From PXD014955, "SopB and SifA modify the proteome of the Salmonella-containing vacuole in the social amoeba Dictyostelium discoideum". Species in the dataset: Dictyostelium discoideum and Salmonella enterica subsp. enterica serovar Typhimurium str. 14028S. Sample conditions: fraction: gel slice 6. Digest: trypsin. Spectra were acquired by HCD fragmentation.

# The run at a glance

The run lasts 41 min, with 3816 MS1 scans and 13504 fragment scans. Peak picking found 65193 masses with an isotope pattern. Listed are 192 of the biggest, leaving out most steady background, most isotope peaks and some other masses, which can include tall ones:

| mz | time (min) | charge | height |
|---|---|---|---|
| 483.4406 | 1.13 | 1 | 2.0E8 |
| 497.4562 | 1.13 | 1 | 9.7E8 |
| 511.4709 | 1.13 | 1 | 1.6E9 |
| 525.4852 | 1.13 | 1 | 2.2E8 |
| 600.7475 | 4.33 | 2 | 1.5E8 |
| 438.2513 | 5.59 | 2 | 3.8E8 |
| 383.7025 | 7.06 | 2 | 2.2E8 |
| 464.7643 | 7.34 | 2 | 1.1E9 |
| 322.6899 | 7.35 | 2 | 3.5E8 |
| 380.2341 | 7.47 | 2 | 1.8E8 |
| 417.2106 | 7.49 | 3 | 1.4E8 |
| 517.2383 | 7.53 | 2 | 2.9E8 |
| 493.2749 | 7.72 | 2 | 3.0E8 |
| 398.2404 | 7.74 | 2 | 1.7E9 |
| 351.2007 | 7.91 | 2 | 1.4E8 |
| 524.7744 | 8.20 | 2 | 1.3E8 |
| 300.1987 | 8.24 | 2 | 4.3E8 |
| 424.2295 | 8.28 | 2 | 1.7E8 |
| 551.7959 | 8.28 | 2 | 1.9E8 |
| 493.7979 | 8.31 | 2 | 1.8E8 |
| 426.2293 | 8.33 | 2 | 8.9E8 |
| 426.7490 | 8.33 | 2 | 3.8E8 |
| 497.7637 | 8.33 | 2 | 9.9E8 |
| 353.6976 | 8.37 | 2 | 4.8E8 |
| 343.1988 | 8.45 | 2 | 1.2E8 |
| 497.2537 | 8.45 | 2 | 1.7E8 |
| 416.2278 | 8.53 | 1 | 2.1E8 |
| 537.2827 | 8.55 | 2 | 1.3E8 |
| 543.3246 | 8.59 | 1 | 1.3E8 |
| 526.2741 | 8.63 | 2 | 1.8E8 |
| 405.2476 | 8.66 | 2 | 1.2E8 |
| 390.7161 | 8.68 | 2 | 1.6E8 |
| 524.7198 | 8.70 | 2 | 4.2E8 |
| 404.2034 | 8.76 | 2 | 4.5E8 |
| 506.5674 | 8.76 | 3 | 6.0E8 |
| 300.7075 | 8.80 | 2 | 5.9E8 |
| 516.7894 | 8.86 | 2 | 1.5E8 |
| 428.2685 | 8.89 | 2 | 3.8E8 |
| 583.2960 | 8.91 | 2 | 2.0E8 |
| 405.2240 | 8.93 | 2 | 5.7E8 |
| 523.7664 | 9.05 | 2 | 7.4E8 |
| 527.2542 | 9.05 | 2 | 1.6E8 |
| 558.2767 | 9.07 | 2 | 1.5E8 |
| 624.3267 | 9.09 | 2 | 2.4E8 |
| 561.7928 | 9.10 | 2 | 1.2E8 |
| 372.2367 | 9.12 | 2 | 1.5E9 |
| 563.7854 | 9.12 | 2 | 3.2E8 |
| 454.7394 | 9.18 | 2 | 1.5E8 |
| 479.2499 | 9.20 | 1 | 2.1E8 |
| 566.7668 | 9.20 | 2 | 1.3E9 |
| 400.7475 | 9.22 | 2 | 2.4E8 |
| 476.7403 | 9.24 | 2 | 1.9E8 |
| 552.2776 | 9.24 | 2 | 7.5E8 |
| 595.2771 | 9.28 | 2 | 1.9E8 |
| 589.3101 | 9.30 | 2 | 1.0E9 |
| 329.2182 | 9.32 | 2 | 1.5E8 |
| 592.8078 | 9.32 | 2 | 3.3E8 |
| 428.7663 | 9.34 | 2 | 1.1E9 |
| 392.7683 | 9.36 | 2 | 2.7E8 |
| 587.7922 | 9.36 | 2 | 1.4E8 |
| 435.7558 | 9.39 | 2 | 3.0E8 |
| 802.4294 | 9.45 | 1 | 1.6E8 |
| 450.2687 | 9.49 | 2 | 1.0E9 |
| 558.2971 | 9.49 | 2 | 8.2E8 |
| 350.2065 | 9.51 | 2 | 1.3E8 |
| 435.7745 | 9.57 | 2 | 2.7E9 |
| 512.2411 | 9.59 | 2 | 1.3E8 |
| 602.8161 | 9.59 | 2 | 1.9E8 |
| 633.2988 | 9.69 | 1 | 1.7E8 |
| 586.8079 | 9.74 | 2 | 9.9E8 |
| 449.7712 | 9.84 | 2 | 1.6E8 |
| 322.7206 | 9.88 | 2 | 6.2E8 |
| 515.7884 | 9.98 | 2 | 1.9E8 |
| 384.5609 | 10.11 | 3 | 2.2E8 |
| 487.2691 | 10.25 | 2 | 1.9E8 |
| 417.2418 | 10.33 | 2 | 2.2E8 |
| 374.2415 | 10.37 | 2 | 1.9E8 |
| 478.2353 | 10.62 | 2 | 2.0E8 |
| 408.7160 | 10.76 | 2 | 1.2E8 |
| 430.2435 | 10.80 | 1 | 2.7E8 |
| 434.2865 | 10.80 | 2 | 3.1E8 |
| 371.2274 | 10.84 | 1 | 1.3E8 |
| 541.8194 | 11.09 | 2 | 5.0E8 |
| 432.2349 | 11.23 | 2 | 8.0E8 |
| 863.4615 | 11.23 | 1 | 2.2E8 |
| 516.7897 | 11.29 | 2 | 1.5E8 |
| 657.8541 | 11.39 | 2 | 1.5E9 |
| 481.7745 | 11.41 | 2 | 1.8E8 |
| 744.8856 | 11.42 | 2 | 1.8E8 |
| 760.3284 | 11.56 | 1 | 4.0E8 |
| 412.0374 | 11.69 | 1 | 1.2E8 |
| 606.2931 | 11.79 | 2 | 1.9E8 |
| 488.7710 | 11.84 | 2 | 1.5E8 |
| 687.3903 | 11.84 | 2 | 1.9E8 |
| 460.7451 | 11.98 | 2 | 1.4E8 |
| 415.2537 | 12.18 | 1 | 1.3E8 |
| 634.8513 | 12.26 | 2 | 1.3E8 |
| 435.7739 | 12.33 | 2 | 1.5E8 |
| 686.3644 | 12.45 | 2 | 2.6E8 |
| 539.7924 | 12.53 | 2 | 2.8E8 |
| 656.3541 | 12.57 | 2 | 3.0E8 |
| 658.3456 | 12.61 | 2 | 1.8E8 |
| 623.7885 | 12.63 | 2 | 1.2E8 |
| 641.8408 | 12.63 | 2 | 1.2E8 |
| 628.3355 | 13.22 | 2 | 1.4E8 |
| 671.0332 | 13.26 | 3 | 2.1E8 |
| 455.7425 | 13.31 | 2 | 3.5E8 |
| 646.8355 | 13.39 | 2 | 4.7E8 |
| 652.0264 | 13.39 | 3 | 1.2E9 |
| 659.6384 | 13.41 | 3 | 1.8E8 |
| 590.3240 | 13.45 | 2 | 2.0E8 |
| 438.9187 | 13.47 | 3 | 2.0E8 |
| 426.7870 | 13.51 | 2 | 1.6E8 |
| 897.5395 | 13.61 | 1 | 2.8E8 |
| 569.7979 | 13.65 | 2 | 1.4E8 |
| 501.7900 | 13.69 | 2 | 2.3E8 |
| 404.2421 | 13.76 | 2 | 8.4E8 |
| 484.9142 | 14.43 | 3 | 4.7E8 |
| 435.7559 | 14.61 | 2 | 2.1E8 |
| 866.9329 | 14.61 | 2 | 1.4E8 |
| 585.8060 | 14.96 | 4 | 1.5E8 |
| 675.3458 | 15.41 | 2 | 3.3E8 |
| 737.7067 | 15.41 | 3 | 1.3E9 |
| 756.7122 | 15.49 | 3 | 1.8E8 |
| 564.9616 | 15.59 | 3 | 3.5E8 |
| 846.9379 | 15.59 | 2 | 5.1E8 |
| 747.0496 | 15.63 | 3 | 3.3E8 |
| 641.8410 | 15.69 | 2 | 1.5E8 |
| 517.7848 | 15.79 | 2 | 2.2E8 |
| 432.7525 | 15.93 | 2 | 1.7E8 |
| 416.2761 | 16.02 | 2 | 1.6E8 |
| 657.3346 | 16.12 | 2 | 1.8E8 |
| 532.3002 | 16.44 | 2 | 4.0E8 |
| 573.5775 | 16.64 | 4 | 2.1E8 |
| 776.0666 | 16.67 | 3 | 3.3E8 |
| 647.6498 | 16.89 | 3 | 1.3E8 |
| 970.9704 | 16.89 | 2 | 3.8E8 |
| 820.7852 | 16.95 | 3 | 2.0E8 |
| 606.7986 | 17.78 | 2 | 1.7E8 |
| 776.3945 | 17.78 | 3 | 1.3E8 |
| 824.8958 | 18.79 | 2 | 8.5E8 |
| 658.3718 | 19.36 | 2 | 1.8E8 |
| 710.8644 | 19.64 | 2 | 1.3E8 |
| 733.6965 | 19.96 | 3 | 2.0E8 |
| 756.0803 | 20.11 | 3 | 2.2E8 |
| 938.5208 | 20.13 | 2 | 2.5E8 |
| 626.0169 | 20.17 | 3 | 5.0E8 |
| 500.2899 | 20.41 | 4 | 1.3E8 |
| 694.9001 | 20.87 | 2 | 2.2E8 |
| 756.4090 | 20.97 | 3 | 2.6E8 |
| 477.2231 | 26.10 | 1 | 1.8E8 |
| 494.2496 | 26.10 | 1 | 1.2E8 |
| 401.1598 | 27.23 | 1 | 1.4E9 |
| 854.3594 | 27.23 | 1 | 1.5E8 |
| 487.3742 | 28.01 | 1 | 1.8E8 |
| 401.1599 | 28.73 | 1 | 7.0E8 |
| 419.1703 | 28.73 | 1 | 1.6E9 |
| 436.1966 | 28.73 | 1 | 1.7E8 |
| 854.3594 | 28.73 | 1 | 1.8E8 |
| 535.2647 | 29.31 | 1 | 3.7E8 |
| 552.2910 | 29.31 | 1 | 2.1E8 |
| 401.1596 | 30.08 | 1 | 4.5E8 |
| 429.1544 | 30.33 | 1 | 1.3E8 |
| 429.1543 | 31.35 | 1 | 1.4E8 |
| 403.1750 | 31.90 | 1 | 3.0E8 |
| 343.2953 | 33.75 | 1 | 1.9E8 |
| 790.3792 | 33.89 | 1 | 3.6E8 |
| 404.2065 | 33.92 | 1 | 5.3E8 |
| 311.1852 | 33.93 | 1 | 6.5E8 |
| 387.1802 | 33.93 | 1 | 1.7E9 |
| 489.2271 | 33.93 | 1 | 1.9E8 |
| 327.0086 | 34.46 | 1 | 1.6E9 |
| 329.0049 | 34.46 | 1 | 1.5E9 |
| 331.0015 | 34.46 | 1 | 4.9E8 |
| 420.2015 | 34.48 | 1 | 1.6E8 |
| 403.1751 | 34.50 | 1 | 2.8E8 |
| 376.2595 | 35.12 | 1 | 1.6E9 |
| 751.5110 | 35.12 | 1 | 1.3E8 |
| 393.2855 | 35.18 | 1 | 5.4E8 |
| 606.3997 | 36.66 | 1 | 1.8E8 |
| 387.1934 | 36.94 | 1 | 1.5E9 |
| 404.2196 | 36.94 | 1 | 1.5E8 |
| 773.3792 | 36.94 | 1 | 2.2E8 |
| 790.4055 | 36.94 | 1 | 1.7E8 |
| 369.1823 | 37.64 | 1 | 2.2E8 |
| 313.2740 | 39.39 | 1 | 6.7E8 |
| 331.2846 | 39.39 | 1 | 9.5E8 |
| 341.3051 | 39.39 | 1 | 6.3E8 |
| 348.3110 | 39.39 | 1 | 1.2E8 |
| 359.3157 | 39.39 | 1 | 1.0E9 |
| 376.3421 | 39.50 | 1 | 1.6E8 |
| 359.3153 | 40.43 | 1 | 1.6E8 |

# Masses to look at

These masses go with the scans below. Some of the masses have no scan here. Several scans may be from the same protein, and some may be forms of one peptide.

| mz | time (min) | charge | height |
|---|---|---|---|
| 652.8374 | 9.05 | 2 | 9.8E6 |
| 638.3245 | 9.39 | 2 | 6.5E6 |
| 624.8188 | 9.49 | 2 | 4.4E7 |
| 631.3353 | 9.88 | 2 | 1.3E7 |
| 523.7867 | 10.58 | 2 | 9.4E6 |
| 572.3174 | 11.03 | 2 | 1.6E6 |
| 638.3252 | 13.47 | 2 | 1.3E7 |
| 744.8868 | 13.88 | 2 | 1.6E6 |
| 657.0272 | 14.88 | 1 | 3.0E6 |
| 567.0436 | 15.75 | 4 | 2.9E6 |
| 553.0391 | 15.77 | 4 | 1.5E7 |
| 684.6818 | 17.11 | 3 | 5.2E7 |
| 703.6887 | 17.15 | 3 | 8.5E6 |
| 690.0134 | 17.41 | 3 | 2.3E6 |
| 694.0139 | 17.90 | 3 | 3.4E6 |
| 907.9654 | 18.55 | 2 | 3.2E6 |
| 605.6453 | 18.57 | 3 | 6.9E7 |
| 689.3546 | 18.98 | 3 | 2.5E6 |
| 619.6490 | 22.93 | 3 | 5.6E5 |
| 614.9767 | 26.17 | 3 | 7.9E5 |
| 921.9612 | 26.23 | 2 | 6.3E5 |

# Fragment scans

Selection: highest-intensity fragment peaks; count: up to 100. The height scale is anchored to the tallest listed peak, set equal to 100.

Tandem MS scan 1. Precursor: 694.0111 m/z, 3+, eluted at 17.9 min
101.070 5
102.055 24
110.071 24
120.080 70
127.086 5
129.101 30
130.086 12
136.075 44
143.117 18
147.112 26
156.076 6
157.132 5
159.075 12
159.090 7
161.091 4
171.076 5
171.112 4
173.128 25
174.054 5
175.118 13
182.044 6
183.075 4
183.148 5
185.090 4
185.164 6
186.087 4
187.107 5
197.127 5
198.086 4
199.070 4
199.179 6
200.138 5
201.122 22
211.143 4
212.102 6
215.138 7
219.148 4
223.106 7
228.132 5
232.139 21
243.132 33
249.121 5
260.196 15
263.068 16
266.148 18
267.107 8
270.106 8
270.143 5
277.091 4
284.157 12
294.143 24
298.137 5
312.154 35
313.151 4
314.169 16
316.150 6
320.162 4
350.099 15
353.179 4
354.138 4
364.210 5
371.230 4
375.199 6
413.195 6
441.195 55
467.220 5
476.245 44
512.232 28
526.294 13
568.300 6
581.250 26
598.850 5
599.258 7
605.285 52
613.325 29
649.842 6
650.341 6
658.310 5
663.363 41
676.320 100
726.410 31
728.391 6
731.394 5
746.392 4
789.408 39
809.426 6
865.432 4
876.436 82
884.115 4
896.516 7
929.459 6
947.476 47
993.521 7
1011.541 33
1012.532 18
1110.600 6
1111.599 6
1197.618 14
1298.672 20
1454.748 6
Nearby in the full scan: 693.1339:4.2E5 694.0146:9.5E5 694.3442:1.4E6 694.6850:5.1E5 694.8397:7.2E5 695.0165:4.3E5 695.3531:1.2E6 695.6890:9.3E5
Ions assigned: y1 (147.112); y2 (260.196); y4 (526.294); y5 (613.325); y6 (726.410); y8 (896.516); y9 (1011.541); y10 (1110.600); y12 (1298.672); y12^2+ (649.842); y15^2+ (809.426); b2 (201.122); b3 (316.150); y1-18 (129.101); y1-17 (130.086); y3-18 (371.230); y9-18 (993.521); b3-18 (298.137); a2 (173.128); internal-SDM(ox) (350.099); internal-SHE (354.138); internal-LSHE (467.220); E immonium (102.055); H immonium (110.071); Y immonium (136.075); y12^2+ iso1 (650.341); y10 iso1 (1111.599)
Proposed sequence: ISDM(ox)YGVTSVS(fo)GILSHELK - 90%

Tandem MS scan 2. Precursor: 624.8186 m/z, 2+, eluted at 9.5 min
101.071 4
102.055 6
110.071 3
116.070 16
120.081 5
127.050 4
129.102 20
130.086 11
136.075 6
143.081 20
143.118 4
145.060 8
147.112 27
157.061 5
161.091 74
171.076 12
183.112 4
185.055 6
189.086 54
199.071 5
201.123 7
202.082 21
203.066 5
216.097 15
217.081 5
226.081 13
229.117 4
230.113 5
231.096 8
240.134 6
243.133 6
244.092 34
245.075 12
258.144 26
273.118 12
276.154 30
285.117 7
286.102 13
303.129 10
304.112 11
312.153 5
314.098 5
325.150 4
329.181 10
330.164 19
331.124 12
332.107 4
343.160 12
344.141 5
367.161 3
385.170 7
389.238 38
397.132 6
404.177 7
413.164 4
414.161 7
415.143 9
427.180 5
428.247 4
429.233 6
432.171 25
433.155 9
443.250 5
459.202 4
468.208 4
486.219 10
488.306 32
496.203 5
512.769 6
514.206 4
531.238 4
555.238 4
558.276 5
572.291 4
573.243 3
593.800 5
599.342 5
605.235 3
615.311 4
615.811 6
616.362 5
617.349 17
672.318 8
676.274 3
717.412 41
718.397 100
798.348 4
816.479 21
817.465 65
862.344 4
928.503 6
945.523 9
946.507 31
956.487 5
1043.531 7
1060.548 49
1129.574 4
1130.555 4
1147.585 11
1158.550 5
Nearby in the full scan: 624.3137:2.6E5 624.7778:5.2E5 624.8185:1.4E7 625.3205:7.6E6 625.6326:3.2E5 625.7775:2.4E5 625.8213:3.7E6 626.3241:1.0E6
Ions assigned: y1 (147.112); y2 (276.154); y3 (389.238); y4 (488.306); y5 (617.349); y6 (718.397); y7 (817.465); y8 (946.507); y9 (1060.548); y10 (1147.585); b2 (189.086); b3 (303.129); b4 (432.171); b5 (531.238); y1-18 (129.102); y1-17 (130.086); y2-18 (258.144); y5-18 (599.342); y8-18 (928.503); y9-17 (1043.531); y10-18 (1129.574); y10-17 (1130.555); b2-18 (171.076); b3-18 (285.117); b3-17 (286.102); b4-18 (414.161); b4-17 (415.143); a2 (161.091); a4 (404.177); parent-18^2+ (615.811); internal-VT-18 (183.112); internal-VT (201.123); internal-SN (202.082); internal-NE-28 (216.097); internal-NE-18 (226.081); internal-EV (229.117); internal-TQ(deam) (231.096); internal-IE (243.133); internal-NE (244.092); internal-EVT-18 (312.153); internal-NEV-18 (325.150); internal-EVT (330.164); internal-SNE (331.124); internal-NEV (343.160); internal-VTQ(deam)V (429.233); internal-TQ(deam)VI (443.250); E immonium (102.055)
Proposed sequence: TSNEVTQ(deam)VIEK - 95%

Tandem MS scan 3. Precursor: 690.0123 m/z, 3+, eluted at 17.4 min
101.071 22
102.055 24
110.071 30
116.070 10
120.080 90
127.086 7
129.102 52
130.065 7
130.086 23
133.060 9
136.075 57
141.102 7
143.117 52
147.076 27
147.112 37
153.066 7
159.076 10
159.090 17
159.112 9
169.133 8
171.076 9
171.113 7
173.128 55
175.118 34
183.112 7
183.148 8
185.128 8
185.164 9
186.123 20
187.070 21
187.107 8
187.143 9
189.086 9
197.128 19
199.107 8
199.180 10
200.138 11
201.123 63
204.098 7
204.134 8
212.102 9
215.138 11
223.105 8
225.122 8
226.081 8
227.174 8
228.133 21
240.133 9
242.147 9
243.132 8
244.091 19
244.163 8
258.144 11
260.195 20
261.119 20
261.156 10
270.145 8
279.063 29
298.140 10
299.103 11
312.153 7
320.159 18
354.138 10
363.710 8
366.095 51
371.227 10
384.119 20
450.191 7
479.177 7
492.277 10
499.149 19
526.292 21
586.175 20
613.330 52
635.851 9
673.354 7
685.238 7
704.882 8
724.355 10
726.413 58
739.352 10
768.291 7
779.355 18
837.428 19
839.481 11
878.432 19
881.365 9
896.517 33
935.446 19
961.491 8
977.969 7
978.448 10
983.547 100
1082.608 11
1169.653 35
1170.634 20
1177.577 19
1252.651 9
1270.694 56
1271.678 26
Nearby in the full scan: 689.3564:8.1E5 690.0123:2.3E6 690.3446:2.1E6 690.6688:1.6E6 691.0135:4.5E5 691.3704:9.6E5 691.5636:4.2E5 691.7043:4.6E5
Relative to scan 1, this peptide measures about 12.00 Da lighter. Recurring here: scan 1's b2, y1, y2, y4, y5, y6 and y8.
Ions assigned: y1 (147.112); y2 (260.195); y4 (526.292); y5 (613.330); y6 (726.413); y6^2+ (363.710); y8 (896.517); y9 (983.547); y9^2+ (492.277); y10 (1082.608); y11 (1169.653); y12 (1270.694); y12^2+ (635.851); y18^2+ (977.969); b2 (201.123); b4 (479.177); y1-18 (129.102); y1-17 (130.086); y3-18 (371.227); y14-18^2+ (704.882); b2-18 (183.112); b3-18 (298.140); b8-18 (881.365); a2 (173.128); internal-GVT-18 (240.133); internal-GVT (258.144); internal-YGV (320.159); internal-SHE (354.138); internal-SDM(diox) (366.095); internal-M(diox)YG (384.119); internal-DM(diox)YG (499.149); E immonium (102.055); H immonium (110.071); Y immonium (136.075)
Proposed sequence: ISDM(diox)YGVTSVSGILSHELK - 90%

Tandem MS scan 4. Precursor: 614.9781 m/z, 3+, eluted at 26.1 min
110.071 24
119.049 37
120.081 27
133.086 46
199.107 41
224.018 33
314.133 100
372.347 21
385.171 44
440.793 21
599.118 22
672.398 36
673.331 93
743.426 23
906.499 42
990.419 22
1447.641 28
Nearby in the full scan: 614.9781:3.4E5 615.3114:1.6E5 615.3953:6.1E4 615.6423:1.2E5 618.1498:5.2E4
Ions assigned: y6 (672.398); y8 (906.499); y12^2+ (673.331); b2 (199.107); b3 (314.133); b4 (385.171); H immonium (110.071)
Proposed sequence: (fo)-VADAIC(cam)AAHYALEAALR - 40%

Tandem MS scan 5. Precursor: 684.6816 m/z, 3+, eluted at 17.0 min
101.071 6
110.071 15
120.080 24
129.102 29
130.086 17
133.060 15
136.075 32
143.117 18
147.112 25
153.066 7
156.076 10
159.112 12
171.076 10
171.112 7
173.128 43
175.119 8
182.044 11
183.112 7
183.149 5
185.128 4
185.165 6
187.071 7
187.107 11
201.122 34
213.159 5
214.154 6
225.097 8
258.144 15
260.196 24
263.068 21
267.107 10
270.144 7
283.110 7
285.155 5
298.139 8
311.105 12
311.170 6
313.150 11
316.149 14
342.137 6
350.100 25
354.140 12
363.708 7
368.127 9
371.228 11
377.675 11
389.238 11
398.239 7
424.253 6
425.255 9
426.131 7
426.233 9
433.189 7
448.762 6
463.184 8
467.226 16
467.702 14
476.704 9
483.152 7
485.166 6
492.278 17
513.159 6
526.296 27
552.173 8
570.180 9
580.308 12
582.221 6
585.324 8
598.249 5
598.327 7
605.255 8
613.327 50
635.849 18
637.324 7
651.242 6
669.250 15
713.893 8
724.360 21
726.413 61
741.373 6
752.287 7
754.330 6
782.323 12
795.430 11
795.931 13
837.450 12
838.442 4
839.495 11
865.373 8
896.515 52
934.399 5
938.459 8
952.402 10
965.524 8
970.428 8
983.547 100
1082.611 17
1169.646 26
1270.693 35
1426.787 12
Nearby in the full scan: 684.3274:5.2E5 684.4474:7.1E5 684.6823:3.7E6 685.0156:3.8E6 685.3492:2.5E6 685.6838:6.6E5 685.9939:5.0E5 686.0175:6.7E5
Relative to scan 1, the neutral mass is about 27.99 Da lighter. The peaks in common include that scan's b2, b3, y1, y2, y4, y5, y6 and y8. Moved by the same mass, divided by the ion's charge: that scan's y9 to 983.547, y10 to 1082.611, y12 to 1270.693, y12^2+ to 635.849, y15^2+ to 795.430.
Ions assigned: y1 (147.112); y2 (260.196); y3 (389.238); y4 (526.296); y5 (613.327); y6 (726.413); y6^2+ (363.708); y7 (839.495); y8 (896.515); y8^2+ (448.762); y9 (983.547); y9^2+ (492.278); y10 (1082.611); y11 (1169.646); y11^2+ (585.324); y12 (1270.693); y12^2+ (635.849); y14 (1426.787); y14^2+ (713.893); y15^2+ (795.430); b2 (201.122); b3 (316.149); b4 (463.184); y1-18 (129.102); y1-17 (130.086); y3-18 (371.228); b2-18 (183.112); b3-18 (298.139); b8-18 (865.373); b9-18 (952.402); a2 (173.128); internal-GI-28 (143.117); internal-SV-28 (159.112); internal-GI (171.112); internal-SV (187.107); internal-SH (225.097); internal-GVT (258.144); internal-DM(ox) (263.068); internal-HE (267.107); internal-M(ox)Y-28 (283.110); internal-M(ox)Y (311.105); internal-SDM(ox) (350.100); internal-SHE (354.140); internal-M(ox)YG (368.127); internal-DM(ox)Y (426.131); internal-LSHE (467.226); internal-DM(ox)YG (483.152); internal-SDM(ox)Y (513.159); H immonium (110.071); Y immonium (136.075); y15^2+ iso1 (795.931)
Proposed sequence: ISDM(ox)YGVTSVSGILSHELK - 99%

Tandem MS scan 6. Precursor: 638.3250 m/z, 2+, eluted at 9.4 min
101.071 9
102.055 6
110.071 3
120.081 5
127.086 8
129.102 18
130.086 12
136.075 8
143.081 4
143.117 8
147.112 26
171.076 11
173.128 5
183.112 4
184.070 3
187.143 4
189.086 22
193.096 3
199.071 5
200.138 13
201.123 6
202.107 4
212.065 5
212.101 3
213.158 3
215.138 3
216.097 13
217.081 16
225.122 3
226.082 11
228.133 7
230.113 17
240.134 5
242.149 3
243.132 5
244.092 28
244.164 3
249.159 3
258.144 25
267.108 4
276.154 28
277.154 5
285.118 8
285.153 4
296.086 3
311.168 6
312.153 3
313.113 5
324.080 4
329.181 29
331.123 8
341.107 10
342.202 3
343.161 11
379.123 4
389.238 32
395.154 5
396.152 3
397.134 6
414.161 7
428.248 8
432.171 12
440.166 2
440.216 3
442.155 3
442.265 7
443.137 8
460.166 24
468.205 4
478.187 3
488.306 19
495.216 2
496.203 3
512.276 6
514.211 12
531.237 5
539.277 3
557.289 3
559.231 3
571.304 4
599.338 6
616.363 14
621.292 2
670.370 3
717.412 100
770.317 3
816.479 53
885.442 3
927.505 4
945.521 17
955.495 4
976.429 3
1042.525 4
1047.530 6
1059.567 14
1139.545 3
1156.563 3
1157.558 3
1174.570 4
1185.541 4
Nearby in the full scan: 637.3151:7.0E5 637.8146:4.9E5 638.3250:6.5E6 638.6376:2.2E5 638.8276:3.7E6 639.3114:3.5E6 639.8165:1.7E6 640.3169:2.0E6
Against scan 2, the neutral mass is about 27.01 Da heavier. Recurring here: that scan's y1, y2, y3 and y4.
Ions assigned: y1 (147.112); y2 (276.154); y3 (389.238); y4 (488.306); y5 (616.363); y6 (717.412); y7 (816.479); y8 (945.521); y9 (1059.567); b2 (217.081); b3 (331.123); b4 (460.166); b5 (559.231); y1-18 (129.102); y1-17 (130.086); y2-18 (258.144); y5-17 (599.338); y8-18 (927.505); y10-17 (1157.558); b2-18 (199.071); b3-18 (313.113); b4-18 (442.155); b4-17 (443.137); a2 (189.086); a4 (432.171); a5 (531.237); internal-VT-28 (173.128); internal-VT-18 (183.112); internal-QV-28 (200.138); internal-VT (201.123); internal-TQ-18 (212.101); internal-VI (213.158); internal-IE-28 (215.138); internal-NE-28 (216.097); internal-IE-18 (225.122); internal-NE-18 (226.082); internal-QV (228.133); internal-TQ (230.113); internal-IE (243.132); internal-NE (244.092); internal-VTQ-18 (311.168); internal-VTQ (329.181); internal-VIE (342.202); internal-NEV (343.161); internal-VTQV (428.248); internal-TQVI (442.265); Q immonium (101.071); E immonium (102.055)
Proposed sequence: TS(fo)NEVTQVIEK - 65%; alternatively (fo)-TSNEVTQVIEK - 20%

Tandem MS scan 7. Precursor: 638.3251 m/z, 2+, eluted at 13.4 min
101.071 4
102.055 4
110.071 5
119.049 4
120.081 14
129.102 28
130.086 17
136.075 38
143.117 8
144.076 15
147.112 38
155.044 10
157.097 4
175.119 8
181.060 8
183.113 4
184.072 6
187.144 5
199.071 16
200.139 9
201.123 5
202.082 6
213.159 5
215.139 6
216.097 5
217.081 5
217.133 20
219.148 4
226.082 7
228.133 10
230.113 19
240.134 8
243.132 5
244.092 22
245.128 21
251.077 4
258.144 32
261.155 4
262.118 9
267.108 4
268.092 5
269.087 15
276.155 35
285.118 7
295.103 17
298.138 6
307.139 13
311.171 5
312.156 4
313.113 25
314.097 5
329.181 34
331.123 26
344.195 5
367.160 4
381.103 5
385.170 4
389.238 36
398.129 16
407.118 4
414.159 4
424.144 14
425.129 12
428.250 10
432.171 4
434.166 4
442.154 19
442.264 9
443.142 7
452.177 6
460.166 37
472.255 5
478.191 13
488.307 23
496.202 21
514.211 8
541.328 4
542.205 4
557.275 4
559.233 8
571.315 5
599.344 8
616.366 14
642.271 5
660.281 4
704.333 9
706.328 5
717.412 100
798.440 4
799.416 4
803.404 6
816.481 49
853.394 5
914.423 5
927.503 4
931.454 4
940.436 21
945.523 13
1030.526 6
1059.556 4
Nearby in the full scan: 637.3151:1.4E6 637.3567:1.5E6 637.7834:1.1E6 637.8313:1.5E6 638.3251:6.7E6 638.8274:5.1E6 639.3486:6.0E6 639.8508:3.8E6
Compared with scan 2, the neutral mass is about 27.01 Da heavier. Shared peaks include scan 2's y1, y2, y3 and y4.
Ions assigned: y1 (147.112); y2 (276.155); y3 (389.238); y4 (488.307); y5 (616.366); y6 (717.412); y7 (816.481); y8 (945.523); y9 (1059.556); b2 (217.081); b3 (331.123); b4 (460.166); b5 (559.233); b6 (660.281); y1-18 (129.102); y1-17 (130.086); y2-18 (258.144); y5-17 (599.344); y8-18 (927.503); b2-18 (199.071); b3-18 (313.113); b3-17 (314.097); b4-18 (442.154); b4-17 (443.142); b5-17 (542.205); b6-18 (642.271); a1 (102.055); a4 (432.171); internal-VT-18 (183.113); internal-SN-18 (184.072); internal-QV-28 (200.139); internal-VT (201.123); internal-SN (202.082); internal-VI (213.159); internal-IE-28 (215.139); internal-NE-28 (216.097); internal-NE-18 (226.082); internal-QV (228.133); internal-TQ (230.113); internal-IE (243.132); internal-NE (244.092); internal-VTQ-18 (311.171); internal-VTQ (329.181); internal-VTQV (428.250); internal-TQVI (442.264); Q immonium (101.071)
Proposed sequence: (fo)-TSNEVTQVIEK - 80%; alternatively TS(fo)NEVTQVIEK - 5%

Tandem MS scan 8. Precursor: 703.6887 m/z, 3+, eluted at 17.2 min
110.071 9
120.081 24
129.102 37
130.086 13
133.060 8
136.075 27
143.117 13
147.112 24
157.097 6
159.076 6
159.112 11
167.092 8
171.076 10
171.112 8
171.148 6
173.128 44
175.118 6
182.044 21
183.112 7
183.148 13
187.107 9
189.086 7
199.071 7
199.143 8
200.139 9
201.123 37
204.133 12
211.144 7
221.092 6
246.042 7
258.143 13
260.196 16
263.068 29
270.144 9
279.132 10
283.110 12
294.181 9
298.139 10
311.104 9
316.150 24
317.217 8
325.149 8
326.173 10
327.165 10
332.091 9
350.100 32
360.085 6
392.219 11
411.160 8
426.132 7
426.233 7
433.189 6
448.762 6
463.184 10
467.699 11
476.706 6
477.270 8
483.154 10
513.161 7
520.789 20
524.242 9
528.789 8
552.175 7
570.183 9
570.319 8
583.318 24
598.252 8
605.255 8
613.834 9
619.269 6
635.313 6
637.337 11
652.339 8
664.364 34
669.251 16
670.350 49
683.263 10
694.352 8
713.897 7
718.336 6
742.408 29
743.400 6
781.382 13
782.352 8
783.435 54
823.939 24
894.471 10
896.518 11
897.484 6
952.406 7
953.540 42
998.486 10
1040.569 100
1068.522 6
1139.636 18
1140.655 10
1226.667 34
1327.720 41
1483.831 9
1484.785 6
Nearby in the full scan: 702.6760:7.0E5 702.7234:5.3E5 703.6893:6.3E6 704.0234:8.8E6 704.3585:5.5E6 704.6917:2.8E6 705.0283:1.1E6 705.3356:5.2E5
Ions assigned: y1 (147.112); y2 (260.196); y4 (583.318); y5 (670.350); y6 (783.435); y6^2+ (392.219); y7 (896.518); y7^2+ (448.762); y8 (953.540); y8^2+ (477.270); y9 (1040.569); y9^2+ (520.789); y10 (1139.636); y10^2+ (570.319); y11 (1226.667); y11^2+ (613.834); y12 (1327.720); y12^2+ (664.364); y13^2+ (713.897); y14^2+ (742.408); y15^2+ (823.939); y18^2+ (998.486); b2 (201.123); b3 (316.150); b4 (463.184); b6 (683.263); y1-18 (129.102); y1-17 (130.086); y5-18 (652.339); y5-17^2+ (327.165); b2-18 (183.112); b3-18 (298.139); b6-64 (619.269); b7-64 (718.336); b9-18 (952.406); a2 (173.128); internal-GI-28 (143.117); internal-GV (157.097); internal-SV-28 (159.112); internal-TS-18 (171.076); internal-GI (171.112); internal-SV (187.107); internal-TS (189.086); internal-YG (221.092); internal-GVT (258.143); internal-DM(ox) (263.068); internal-M(ox)Y-28 (283.110); internal-M(ox)Y (311.104); internal-SDM(ox)-18 (332.091); internal-SDM(ox) (350.100); internal-SH(cam)E (411.160); internal-DM(ox)Y (426.132); internal-DM(ox)YG (483.154); internal-SDM(ox)Y (513.161); internal-LSH(cam)E (524.242); H immonium (110.071); Y immonium (136.075)
Proposed sequence: ISDM(ox)YGVTSVSGILSH(cam)ELK - 40%; alternatively ISDM(ox)YGVTSVSGILSHE(cam)LK - 30%

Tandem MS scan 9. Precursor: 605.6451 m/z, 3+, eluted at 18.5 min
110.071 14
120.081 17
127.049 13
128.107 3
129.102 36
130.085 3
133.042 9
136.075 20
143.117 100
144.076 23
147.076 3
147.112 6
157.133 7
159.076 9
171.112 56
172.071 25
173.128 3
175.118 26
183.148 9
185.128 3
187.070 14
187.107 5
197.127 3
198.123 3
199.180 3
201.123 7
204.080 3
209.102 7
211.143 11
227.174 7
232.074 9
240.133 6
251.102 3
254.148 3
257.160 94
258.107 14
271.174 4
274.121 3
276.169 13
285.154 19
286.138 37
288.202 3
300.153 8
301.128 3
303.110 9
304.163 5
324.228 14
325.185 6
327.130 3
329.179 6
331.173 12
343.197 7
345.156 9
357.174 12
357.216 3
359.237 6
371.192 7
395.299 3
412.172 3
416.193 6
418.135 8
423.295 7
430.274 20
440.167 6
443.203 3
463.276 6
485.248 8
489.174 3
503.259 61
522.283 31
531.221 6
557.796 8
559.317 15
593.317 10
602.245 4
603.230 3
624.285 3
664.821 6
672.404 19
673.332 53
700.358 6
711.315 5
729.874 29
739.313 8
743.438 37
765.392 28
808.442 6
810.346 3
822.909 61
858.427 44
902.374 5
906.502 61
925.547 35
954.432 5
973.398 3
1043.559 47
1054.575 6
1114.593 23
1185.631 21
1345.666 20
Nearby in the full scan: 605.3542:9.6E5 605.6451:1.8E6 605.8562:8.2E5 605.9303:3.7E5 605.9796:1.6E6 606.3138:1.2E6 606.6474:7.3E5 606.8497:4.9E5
Ions assigned: y1 (175.118); y2 (288.202); y3 (359.237); y4 (430.274); y5 (559.317); y6 (672.404); y7 (743.438); y8 (906.502); y9 (1043.559); y9^2+ (522.283); y10 (1114.593); y10^2+ (557.796); y11 (1185.631); y11^2+ (593.317); y12 (1345.666); y12^2+ (673.332); y13^2+ (729.874); y14^2+ (765.392); y15^2+ (822.909); y16^2+ (858.427); b2 (171.112); b3 (286.138); b4 (357.174); y2-17 (271.174); y12-17^2+ (664.821); a2 (143.117); a4 (329.179); internal-AI-28 (157.133); internal-AD-28 (159.076); internal-AI (185.128); internal-AD (187.070); internal-C(cam)A-28 (204.080); internal-AH (209.102); internal-C(cam)A (232.074); internal-ADA (258.107); internal-IC(cam) (274.121); internal-DAI (300.153); internal-HY (301.128); internal-C(cam)AA (303.110); internal-AIC(cam) (345.156); internal-ADAI (371.192); internal-AIC(cam)A (416.193); internal-C(cam)AAH (440.167); internal-AAHY (443.203); internal-HYAL (485.248); H immonium (110.071); C(cam) immonium (133.042); Y immonium (136.075)
Proposed sequence: VADAIC(cam)AAHYALEAALR - 99%

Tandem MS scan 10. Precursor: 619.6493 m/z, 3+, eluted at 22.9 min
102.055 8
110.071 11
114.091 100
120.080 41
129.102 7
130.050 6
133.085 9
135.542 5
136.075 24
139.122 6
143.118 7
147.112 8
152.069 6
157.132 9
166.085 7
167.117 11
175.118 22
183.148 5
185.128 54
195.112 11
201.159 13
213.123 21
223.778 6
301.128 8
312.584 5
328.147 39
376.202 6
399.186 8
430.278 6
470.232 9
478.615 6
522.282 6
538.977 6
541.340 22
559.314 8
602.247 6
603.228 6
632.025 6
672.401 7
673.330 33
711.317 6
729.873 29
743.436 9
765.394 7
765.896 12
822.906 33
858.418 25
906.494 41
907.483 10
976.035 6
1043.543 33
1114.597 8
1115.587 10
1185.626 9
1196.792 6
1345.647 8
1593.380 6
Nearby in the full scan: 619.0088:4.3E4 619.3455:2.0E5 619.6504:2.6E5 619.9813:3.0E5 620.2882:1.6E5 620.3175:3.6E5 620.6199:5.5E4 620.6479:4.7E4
Relative to scan 9, the neutral mass is about 42.01 Da heavier. The peaks in common include that scan's y10, y11, y12, y12^2+, y13^2+, y14^2+, y15^2+ and y16^2+. Shifted by that mass: that scan's b2 to 213.123, b3 to 328.147, b4 to 399.186.
Ions assigned: y1 (175.118); y4 (430.278); y5 (559.314); y6 (672.401); y7 (743.436); y8 (906.494); y9 (1043.543); y9^2+ (522.282); y10 (1114.597); y11 (1185.626); y12 (1345.647); y12^2+ (673.330); y13^2+ (729.873); y14^2+ (765.394); y15^2+ (822.906); y16^2+ (858.418); b2 (213.123); b3 (328.147); b4 (399.186); b2-18 (195.112); a1 (114.091); a2 (185.128); internal-HY (301.128); E immonium (102.055); H immonium (110.071); Y immonium (136.075); y14^2+ iso1 (765.896)
Proposed sequence: (ac)-VADAIC(cam)AAHYALEAALR - 80%

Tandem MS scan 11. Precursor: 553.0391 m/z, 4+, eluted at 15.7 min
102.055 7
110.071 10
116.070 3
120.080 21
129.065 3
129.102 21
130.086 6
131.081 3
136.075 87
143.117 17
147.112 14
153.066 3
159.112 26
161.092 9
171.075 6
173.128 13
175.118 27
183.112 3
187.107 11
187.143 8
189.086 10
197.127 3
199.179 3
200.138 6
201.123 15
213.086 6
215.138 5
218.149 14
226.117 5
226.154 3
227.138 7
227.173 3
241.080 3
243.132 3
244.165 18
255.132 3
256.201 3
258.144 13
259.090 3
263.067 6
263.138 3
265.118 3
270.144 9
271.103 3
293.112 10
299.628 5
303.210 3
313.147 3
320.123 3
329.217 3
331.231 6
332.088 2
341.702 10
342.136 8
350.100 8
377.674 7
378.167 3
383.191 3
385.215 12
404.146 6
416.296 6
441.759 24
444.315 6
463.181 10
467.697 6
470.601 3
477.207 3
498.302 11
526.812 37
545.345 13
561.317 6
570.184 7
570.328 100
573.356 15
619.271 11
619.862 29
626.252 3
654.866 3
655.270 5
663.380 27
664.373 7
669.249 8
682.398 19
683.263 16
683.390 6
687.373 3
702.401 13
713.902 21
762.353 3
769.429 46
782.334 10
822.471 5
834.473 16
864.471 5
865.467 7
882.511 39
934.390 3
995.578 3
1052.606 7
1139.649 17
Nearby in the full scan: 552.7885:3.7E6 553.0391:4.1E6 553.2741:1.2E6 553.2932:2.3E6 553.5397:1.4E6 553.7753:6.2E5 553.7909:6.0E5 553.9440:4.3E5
Ions assigned: y1 (175.118); y2 (303.210); y3 (416.296); y5 (682.398); y5^2+ (341.702); y6 (769.429); y6^2+ (385.215); y7 (882.511); y7^2+ (441.759); y8^2+ (498.302); y9^2+ (526.812); y10 (1139.649); y10^2+ (570.328); y11^2+ (619.862); y12^2+ (663.380); y13^2+ (713.902); b2 (201.123); b4 (463.181); b5 (626.252); b6 (683.263); b7 (782.334); y3-17^2+ (200.138); y10-18^2+ (561.317); y12-17^2+ (654.866); y16-18^2+ (864.471); b2-18 (183.112); b6-64 (619.271); a2 (173.128); a6 (655.270); internal-SV-28 (159.112); internal-TS-28 (161.092); internal-TS-18 (171.075); internal-SV (187.107); internal-TS (189.086); internal-IL-28 (199.179); internal-EL-28 (215.138); internal-IL (227.173); internal-EL (243.132); internal-GVT (258.144); internal-DM(ox) (263.067); internal-SDM(ox)-18 (332.088); internal-SDM(ox) (350.100); E immonium (102.055); H immonium (110.071); Y immonium (136.075)
Proposed sequence: ISDM(ox)YGVTSVSGILSHELKR with an M+1 precursor - 99%

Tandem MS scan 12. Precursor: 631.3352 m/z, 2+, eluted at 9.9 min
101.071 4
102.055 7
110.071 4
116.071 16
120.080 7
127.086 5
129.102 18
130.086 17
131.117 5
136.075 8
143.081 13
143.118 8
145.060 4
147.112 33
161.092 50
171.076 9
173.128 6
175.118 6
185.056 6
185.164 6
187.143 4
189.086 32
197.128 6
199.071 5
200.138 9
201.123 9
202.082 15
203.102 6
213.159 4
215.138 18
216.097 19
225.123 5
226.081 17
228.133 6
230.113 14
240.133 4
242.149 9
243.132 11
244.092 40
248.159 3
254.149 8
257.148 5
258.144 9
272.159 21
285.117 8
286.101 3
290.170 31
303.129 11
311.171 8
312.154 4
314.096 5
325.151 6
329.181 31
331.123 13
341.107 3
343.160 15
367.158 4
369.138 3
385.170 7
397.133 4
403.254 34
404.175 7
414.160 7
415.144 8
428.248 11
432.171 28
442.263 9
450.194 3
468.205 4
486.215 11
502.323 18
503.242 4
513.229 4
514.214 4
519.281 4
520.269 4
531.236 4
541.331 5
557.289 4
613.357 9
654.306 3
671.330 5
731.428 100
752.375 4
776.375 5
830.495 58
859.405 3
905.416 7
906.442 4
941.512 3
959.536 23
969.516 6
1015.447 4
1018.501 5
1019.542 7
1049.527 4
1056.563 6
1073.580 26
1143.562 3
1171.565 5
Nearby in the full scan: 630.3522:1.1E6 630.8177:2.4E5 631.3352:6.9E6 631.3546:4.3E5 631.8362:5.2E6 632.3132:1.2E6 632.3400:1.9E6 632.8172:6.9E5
Relative to scan 2, the neutral mass is about 13.03 Da heavier. The peaks in common include that scan's b2, b3, b4, b5 and y1. Moved by the same mass: scan 2's y6 to 731.428, y7 to 830.495, y8 to 959.536, y9 to 1073.580.
Ions assigned: y1 (147.112); y2 (290.170); y3 (403.254); y4 (502.323); y6 (731.428); y7 (830.495); y8 (959.536); y9 (1073.580); b2 (189.086); b3 (303.129); b4 (432.171); b5 (531.236); b8 (859.405); y1-18 (129.102); y1-17 (130.086); y2-18 (272.159); y5-17 (613.357); y9-17 (1056.563); b2-18 (171.076); b3-18 (285.117); b3-17 (286.101); b4-18 (414.160); b4-17 (415.144); b5-18 (513.229); b5-17 (514.214); a2 (161.092); a4 (404.175); a5 (503.242); internal-VT-28 (173.128); internal-VI-28 (185.164); internal-QV-28 (200.138); internal-VT (201.123); internal-SN (202.082); internal-VI (213.159); internal-NE-28 (216.097); internal-NE-18 (226.081); internal-QV (228.133); internal-TQ (230.113); internal-NE (244.092); internal-IE(me) (257.148); internal-VTQ-18 (311.171); internal-NEV-18 (325.151); internal-VTQ (329.181); internal-SNE (331.123); internal-NEV (343.160); internal-VTQV (428.248); internal-TQVI (442.263); Q immonium (101.071); E immonium (102.055)
Proposed sequence: TSNEVTQVIE(me)K - 90%

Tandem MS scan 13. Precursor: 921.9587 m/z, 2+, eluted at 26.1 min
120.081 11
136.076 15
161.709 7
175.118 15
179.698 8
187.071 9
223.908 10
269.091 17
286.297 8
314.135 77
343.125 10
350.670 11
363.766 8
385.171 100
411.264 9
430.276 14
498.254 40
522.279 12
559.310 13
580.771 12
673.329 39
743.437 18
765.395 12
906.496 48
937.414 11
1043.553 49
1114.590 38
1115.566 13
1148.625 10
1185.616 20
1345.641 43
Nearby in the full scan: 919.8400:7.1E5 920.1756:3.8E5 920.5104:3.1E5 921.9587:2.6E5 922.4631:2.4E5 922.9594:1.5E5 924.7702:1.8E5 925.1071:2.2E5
Against scan 9, the neutral mass is about 27.99 Da heavier. Shared peaks include scan 9's y8, y9, y9^2+, y10, y11, y12, y12^2+ and y14^2+. Moved by the same mass: that scan's b3 to 314.135, b4 to 385.171.
Ions assigned: y1 (175.118); y4 (430.276); y5 (559.310); y7 (743.437); y8 (906.496); y9 (1043.553); y9^2+ (522.279); y10 (1114.590); y11 (1185.616); y12 (1345.641); y12^2+ (673.329); y14^2+ (765.395); b3 (314.135); b4 (385.171); b5 (498.254); b9 (937.414); internal-AD (187.071); Y immonium (136.076)
Proposed sequence: (fo)-VADAIC(cam)AAHYALEAALR - 90%

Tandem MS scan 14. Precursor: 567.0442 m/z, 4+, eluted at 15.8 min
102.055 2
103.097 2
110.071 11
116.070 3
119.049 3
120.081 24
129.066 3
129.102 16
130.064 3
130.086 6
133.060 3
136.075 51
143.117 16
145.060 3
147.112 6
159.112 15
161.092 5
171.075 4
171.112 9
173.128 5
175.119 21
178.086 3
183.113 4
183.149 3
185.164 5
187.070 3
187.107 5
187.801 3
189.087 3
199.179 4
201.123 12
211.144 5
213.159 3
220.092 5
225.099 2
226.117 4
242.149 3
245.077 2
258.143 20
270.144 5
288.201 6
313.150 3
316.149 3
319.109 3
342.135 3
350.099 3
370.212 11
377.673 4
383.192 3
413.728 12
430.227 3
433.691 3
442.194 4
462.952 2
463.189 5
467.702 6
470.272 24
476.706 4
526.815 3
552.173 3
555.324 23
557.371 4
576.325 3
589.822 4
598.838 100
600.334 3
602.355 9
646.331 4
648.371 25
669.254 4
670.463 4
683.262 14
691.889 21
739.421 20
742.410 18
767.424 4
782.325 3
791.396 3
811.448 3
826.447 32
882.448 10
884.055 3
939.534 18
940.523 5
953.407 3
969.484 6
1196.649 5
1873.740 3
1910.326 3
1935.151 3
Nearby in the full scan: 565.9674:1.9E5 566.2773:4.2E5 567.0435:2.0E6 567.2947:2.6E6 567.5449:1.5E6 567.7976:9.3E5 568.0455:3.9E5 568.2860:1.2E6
Compared with scan 5, the neutral mass is about 213.12 Da heavier. Recurring here: that scan's b2, b3 and b4. Moved by the same mass, divided by the ion's charge: scan 5's y3 to 602.355 (y4 here), y4 to 739.421 (y5 here), y5 to 826.447 (y6 here), y6 to 939.534 (y7 here), y6^2+ to 470.272 (y7^2+ here).
Ions assigned: y1 (175.119); y4 (602.355); y5 (739.421); y5^2+ (370.212); y6 (826.447); y6^2+ (413.728); y7 (939.534); y7^2+ (470.272); y8^2+ (526.815); y9^2+ (555.324); y10^2+ (598.838); y11^2+ (648.371); y12^2+ (691.889); y13^2+ (742.410); b2 (201.123); b3 (316.149); b4 (463.189); b6 (683.262); b7 (782.325); y15-18^2+ (811.448); b2-18 (183.113); a2 (173.128); internal-GI-28 (143.117); internal-SG (145.060); internal-SV-28 (159.112); internal-TS-28 (161.092); internal-TS-18 (171.075); internal-GI (171.112); internal-SV (187.107); internal-TS (189.087); internal-SH (225.099); internal-GVT (258.143); internal-SDM(ox) (350.099); H immonium (110.071); Y immonium (136.075)
Proposed sequence: ISDM(ox)YGVTSVSGILSHE(cam)LKR - 50%; alternatively ISDM(ox)YGVTSVSGILSHELK(cam)R - 20%

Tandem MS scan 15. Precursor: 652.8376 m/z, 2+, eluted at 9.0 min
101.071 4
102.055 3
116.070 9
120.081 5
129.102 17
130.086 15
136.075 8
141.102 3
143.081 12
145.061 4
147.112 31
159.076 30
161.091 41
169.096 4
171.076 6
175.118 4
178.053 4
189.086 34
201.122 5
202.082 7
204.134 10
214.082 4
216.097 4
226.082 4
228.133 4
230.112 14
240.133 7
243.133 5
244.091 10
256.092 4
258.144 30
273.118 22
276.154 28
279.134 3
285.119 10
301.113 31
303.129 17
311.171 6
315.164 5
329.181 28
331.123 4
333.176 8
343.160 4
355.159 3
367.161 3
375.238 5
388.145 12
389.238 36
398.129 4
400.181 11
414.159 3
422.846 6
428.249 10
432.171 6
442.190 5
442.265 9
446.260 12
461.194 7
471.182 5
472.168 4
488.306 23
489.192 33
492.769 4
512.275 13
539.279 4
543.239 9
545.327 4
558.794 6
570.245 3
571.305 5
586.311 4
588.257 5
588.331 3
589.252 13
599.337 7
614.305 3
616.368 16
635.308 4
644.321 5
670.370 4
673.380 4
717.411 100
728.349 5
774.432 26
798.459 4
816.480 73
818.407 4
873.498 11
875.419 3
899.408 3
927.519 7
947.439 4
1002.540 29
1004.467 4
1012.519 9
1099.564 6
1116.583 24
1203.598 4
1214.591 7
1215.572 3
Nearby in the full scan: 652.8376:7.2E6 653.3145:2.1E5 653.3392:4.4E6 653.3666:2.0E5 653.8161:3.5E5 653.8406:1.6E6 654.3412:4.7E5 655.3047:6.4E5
Relative to scan 12, this peptide measures about 43.00 Da heavier. Recurring here: that scan's b2, b3 and y1. Shifted by that mass: scan 12's y8 to 1002.540, y9 to 1116.583.
Ions assigned: y1 (147.112); y2 (276.154); y3 (389.238); y4 (488.306); y5 (616.368); y6 (717.411); y7 (816.480); y8 (1002.540); y9 (1116.583); y9^2+ (558.794); b2 (189.086); b3 (303.129); b4 (489.192); b5 (588.257); y1-18 (129.102); y1-17 (130.086); y2-18 (258.144); y5-17 (599.337); y8-18^2+ (492.769); y9-17 (1099.564); b2-18 (171.076); b3-18 (285.119); b4-18 (471.182); b4-17 (472.168); b5-18 (570.245); b8-17 (899.408); a2 (161.091); a4 (461.194); parent-17^2+ (644.321); internal-VT (201.122); internal-SN (202.082); internal-QV (228.133); internal-TQ (230.112); internal-IE (243.133); internal-NE(cam)-28 (273.118); internal-NE(cam) (301.113); internal-VTQ-18 (311.171); internal-VTQ (329.181); internal-SNE(cam) (388.145); internal-NE(cam)V (400.181); internal-VTQV (428.249); internal-TQVI (442.265); Q immonium (101.071); E immonium (102.055)
Proposed sequence: TSNE(cam)VTQVIEK - 75%

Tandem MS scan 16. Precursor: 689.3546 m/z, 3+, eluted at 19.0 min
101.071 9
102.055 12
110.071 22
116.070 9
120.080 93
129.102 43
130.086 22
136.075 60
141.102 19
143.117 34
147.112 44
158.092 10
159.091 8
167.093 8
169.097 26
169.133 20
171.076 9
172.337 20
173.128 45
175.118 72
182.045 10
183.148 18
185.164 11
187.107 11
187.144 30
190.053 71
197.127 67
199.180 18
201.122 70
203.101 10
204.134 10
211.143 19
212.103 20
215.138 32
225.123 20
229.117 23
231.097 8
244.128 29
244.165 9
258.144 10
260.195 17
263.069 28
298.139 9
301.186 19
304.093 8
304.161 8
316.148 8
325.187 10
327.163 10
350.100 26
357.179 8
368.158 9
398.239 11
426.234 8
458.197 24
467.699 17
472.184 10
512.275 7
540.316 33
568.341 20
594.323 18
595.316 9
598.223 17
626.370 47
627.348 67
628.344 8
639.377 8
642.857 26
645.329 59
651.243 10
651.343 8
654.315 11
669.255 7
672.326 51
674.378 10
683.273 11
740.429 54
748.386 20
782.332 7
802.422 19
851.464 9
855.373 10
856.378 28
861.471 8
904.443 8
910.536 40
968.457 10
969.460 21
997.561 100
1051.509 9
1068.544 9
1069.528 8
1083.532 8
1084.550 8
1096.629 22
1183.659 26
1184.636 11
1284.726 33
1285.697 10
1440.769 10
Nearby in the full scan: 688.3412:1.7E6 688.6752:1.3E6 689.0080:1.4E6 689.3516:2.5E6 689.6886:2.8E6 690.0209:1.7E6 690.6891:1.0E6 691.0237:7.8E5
Relative to scan 5, the neutral mass is about 14.02 Da heavier. Shared peaks include that scan's b2, b3, y1 and y2. Moved by the same mass: that scan's y4 to 540.316, y5 to 627.348, y6 to 740.429, y8 to 910.536, y9 to 997.561.
Ions assigned: y1 (147.112); y2 (260.195); y4 (540.316); y5 (627.348); y6 (740.429); y8 (910.536); y9 (997.561); y10 (1096.629); y11 (1183.659); y12 (1284.726); y12^2+ (642.857); y15^2+ (802.422); b2 (201.122); b3 (316.148); b6 (683.273); b7 (782.332); y1-18 (129.102); y1-17 (130.086); y18-17^2+ (968.457); b3-18 (298.139); a2 (173.128); internal-VSG (244.128); internal-GVT (258.144); internal-SDM(ox) (350.100); H immonium (110.071); Y immonium (136.075)
Proposed sequence: ISDM(ox)YGVTSVSGILSHE(me)LK - 85%

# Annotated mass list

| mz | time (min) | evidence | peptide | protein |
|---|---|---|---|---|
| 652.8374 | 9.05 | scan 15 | TSNE(cam)VTQVIEK (uncertain) | prlA, if the peptide is right |
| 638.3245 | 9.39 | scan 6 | TS(fo)NEVTQVIEK (site uncertain) | prlA |
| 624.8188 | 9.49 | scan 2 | TSNEVTQ(deam)VIEK | prlA |
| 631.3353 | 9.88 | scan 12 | TSNEVTQVIE(me)K | prlA |
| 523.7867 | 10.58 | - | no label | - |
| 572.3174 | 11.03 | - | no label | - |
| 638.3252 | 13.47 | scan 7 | (fo)-TSNEVTQVIEK (site uncertain) | prlA |
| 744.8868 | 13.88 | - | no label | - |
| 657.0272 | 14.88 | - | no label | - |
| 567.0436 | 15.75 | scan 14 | ISDM(ox)YGVTSVSGILSHE(cam)LKR (uncertain) | prlA, if the peptide is right |
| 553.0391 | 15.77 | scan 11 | ISDM(ox)YGVTSVSGILSHELKR with an M+1 precursor | prlA |
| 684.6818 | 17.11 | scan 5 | ISDM(ox)YGVTSVSGILSHELK | prlA |
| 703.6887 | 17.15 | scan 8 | ISDM(ox)YGVTSVSGILSH(cam)ELK (only a guess) | prlA, if the peptide is right |
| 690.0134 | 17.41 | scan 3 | ISDM(diox)YGVTSVSGILSHELK | prlA |
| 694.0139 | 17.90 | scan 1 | ISDM(ox)YGVTSVS(fo)GILSHELK | prlA |
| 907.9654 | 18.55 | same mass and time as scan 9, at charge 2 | VADAIC(cam)AAHYALEAALR | prlA |
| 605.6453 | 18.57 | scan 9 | VADAIC(cam)AAHYALEAALR | prlA |
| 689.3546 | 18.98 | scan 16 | ISDM(ox)YGVTSVSGILSHE(me)LK | prlA |
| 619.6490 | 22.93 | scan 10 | (ac)-VADAIC(cam)AAHYALEAALR (uncertain) | prlA, if the peptide is right |
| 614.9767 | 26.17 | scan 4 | (fo)-VADAIC(cam)AAHYALEAALR (only a guess) | prlA, if the peptide is right |
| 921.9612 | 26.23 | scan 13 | (fo)-VADAIC(cam)AAHYALEAALR | prlA |

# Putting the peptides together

- Scans 1, 2, 3, 5, 6, 7, 9, 11, 12, 13 and 16: 4 peptides of Proliferation-associated protein A (prlA, Q1ZXG4). These scans cover residues 145-161 and 168-198 of its 385 residues. Scans 4, 8, 10, 14 and 15 may belong here too.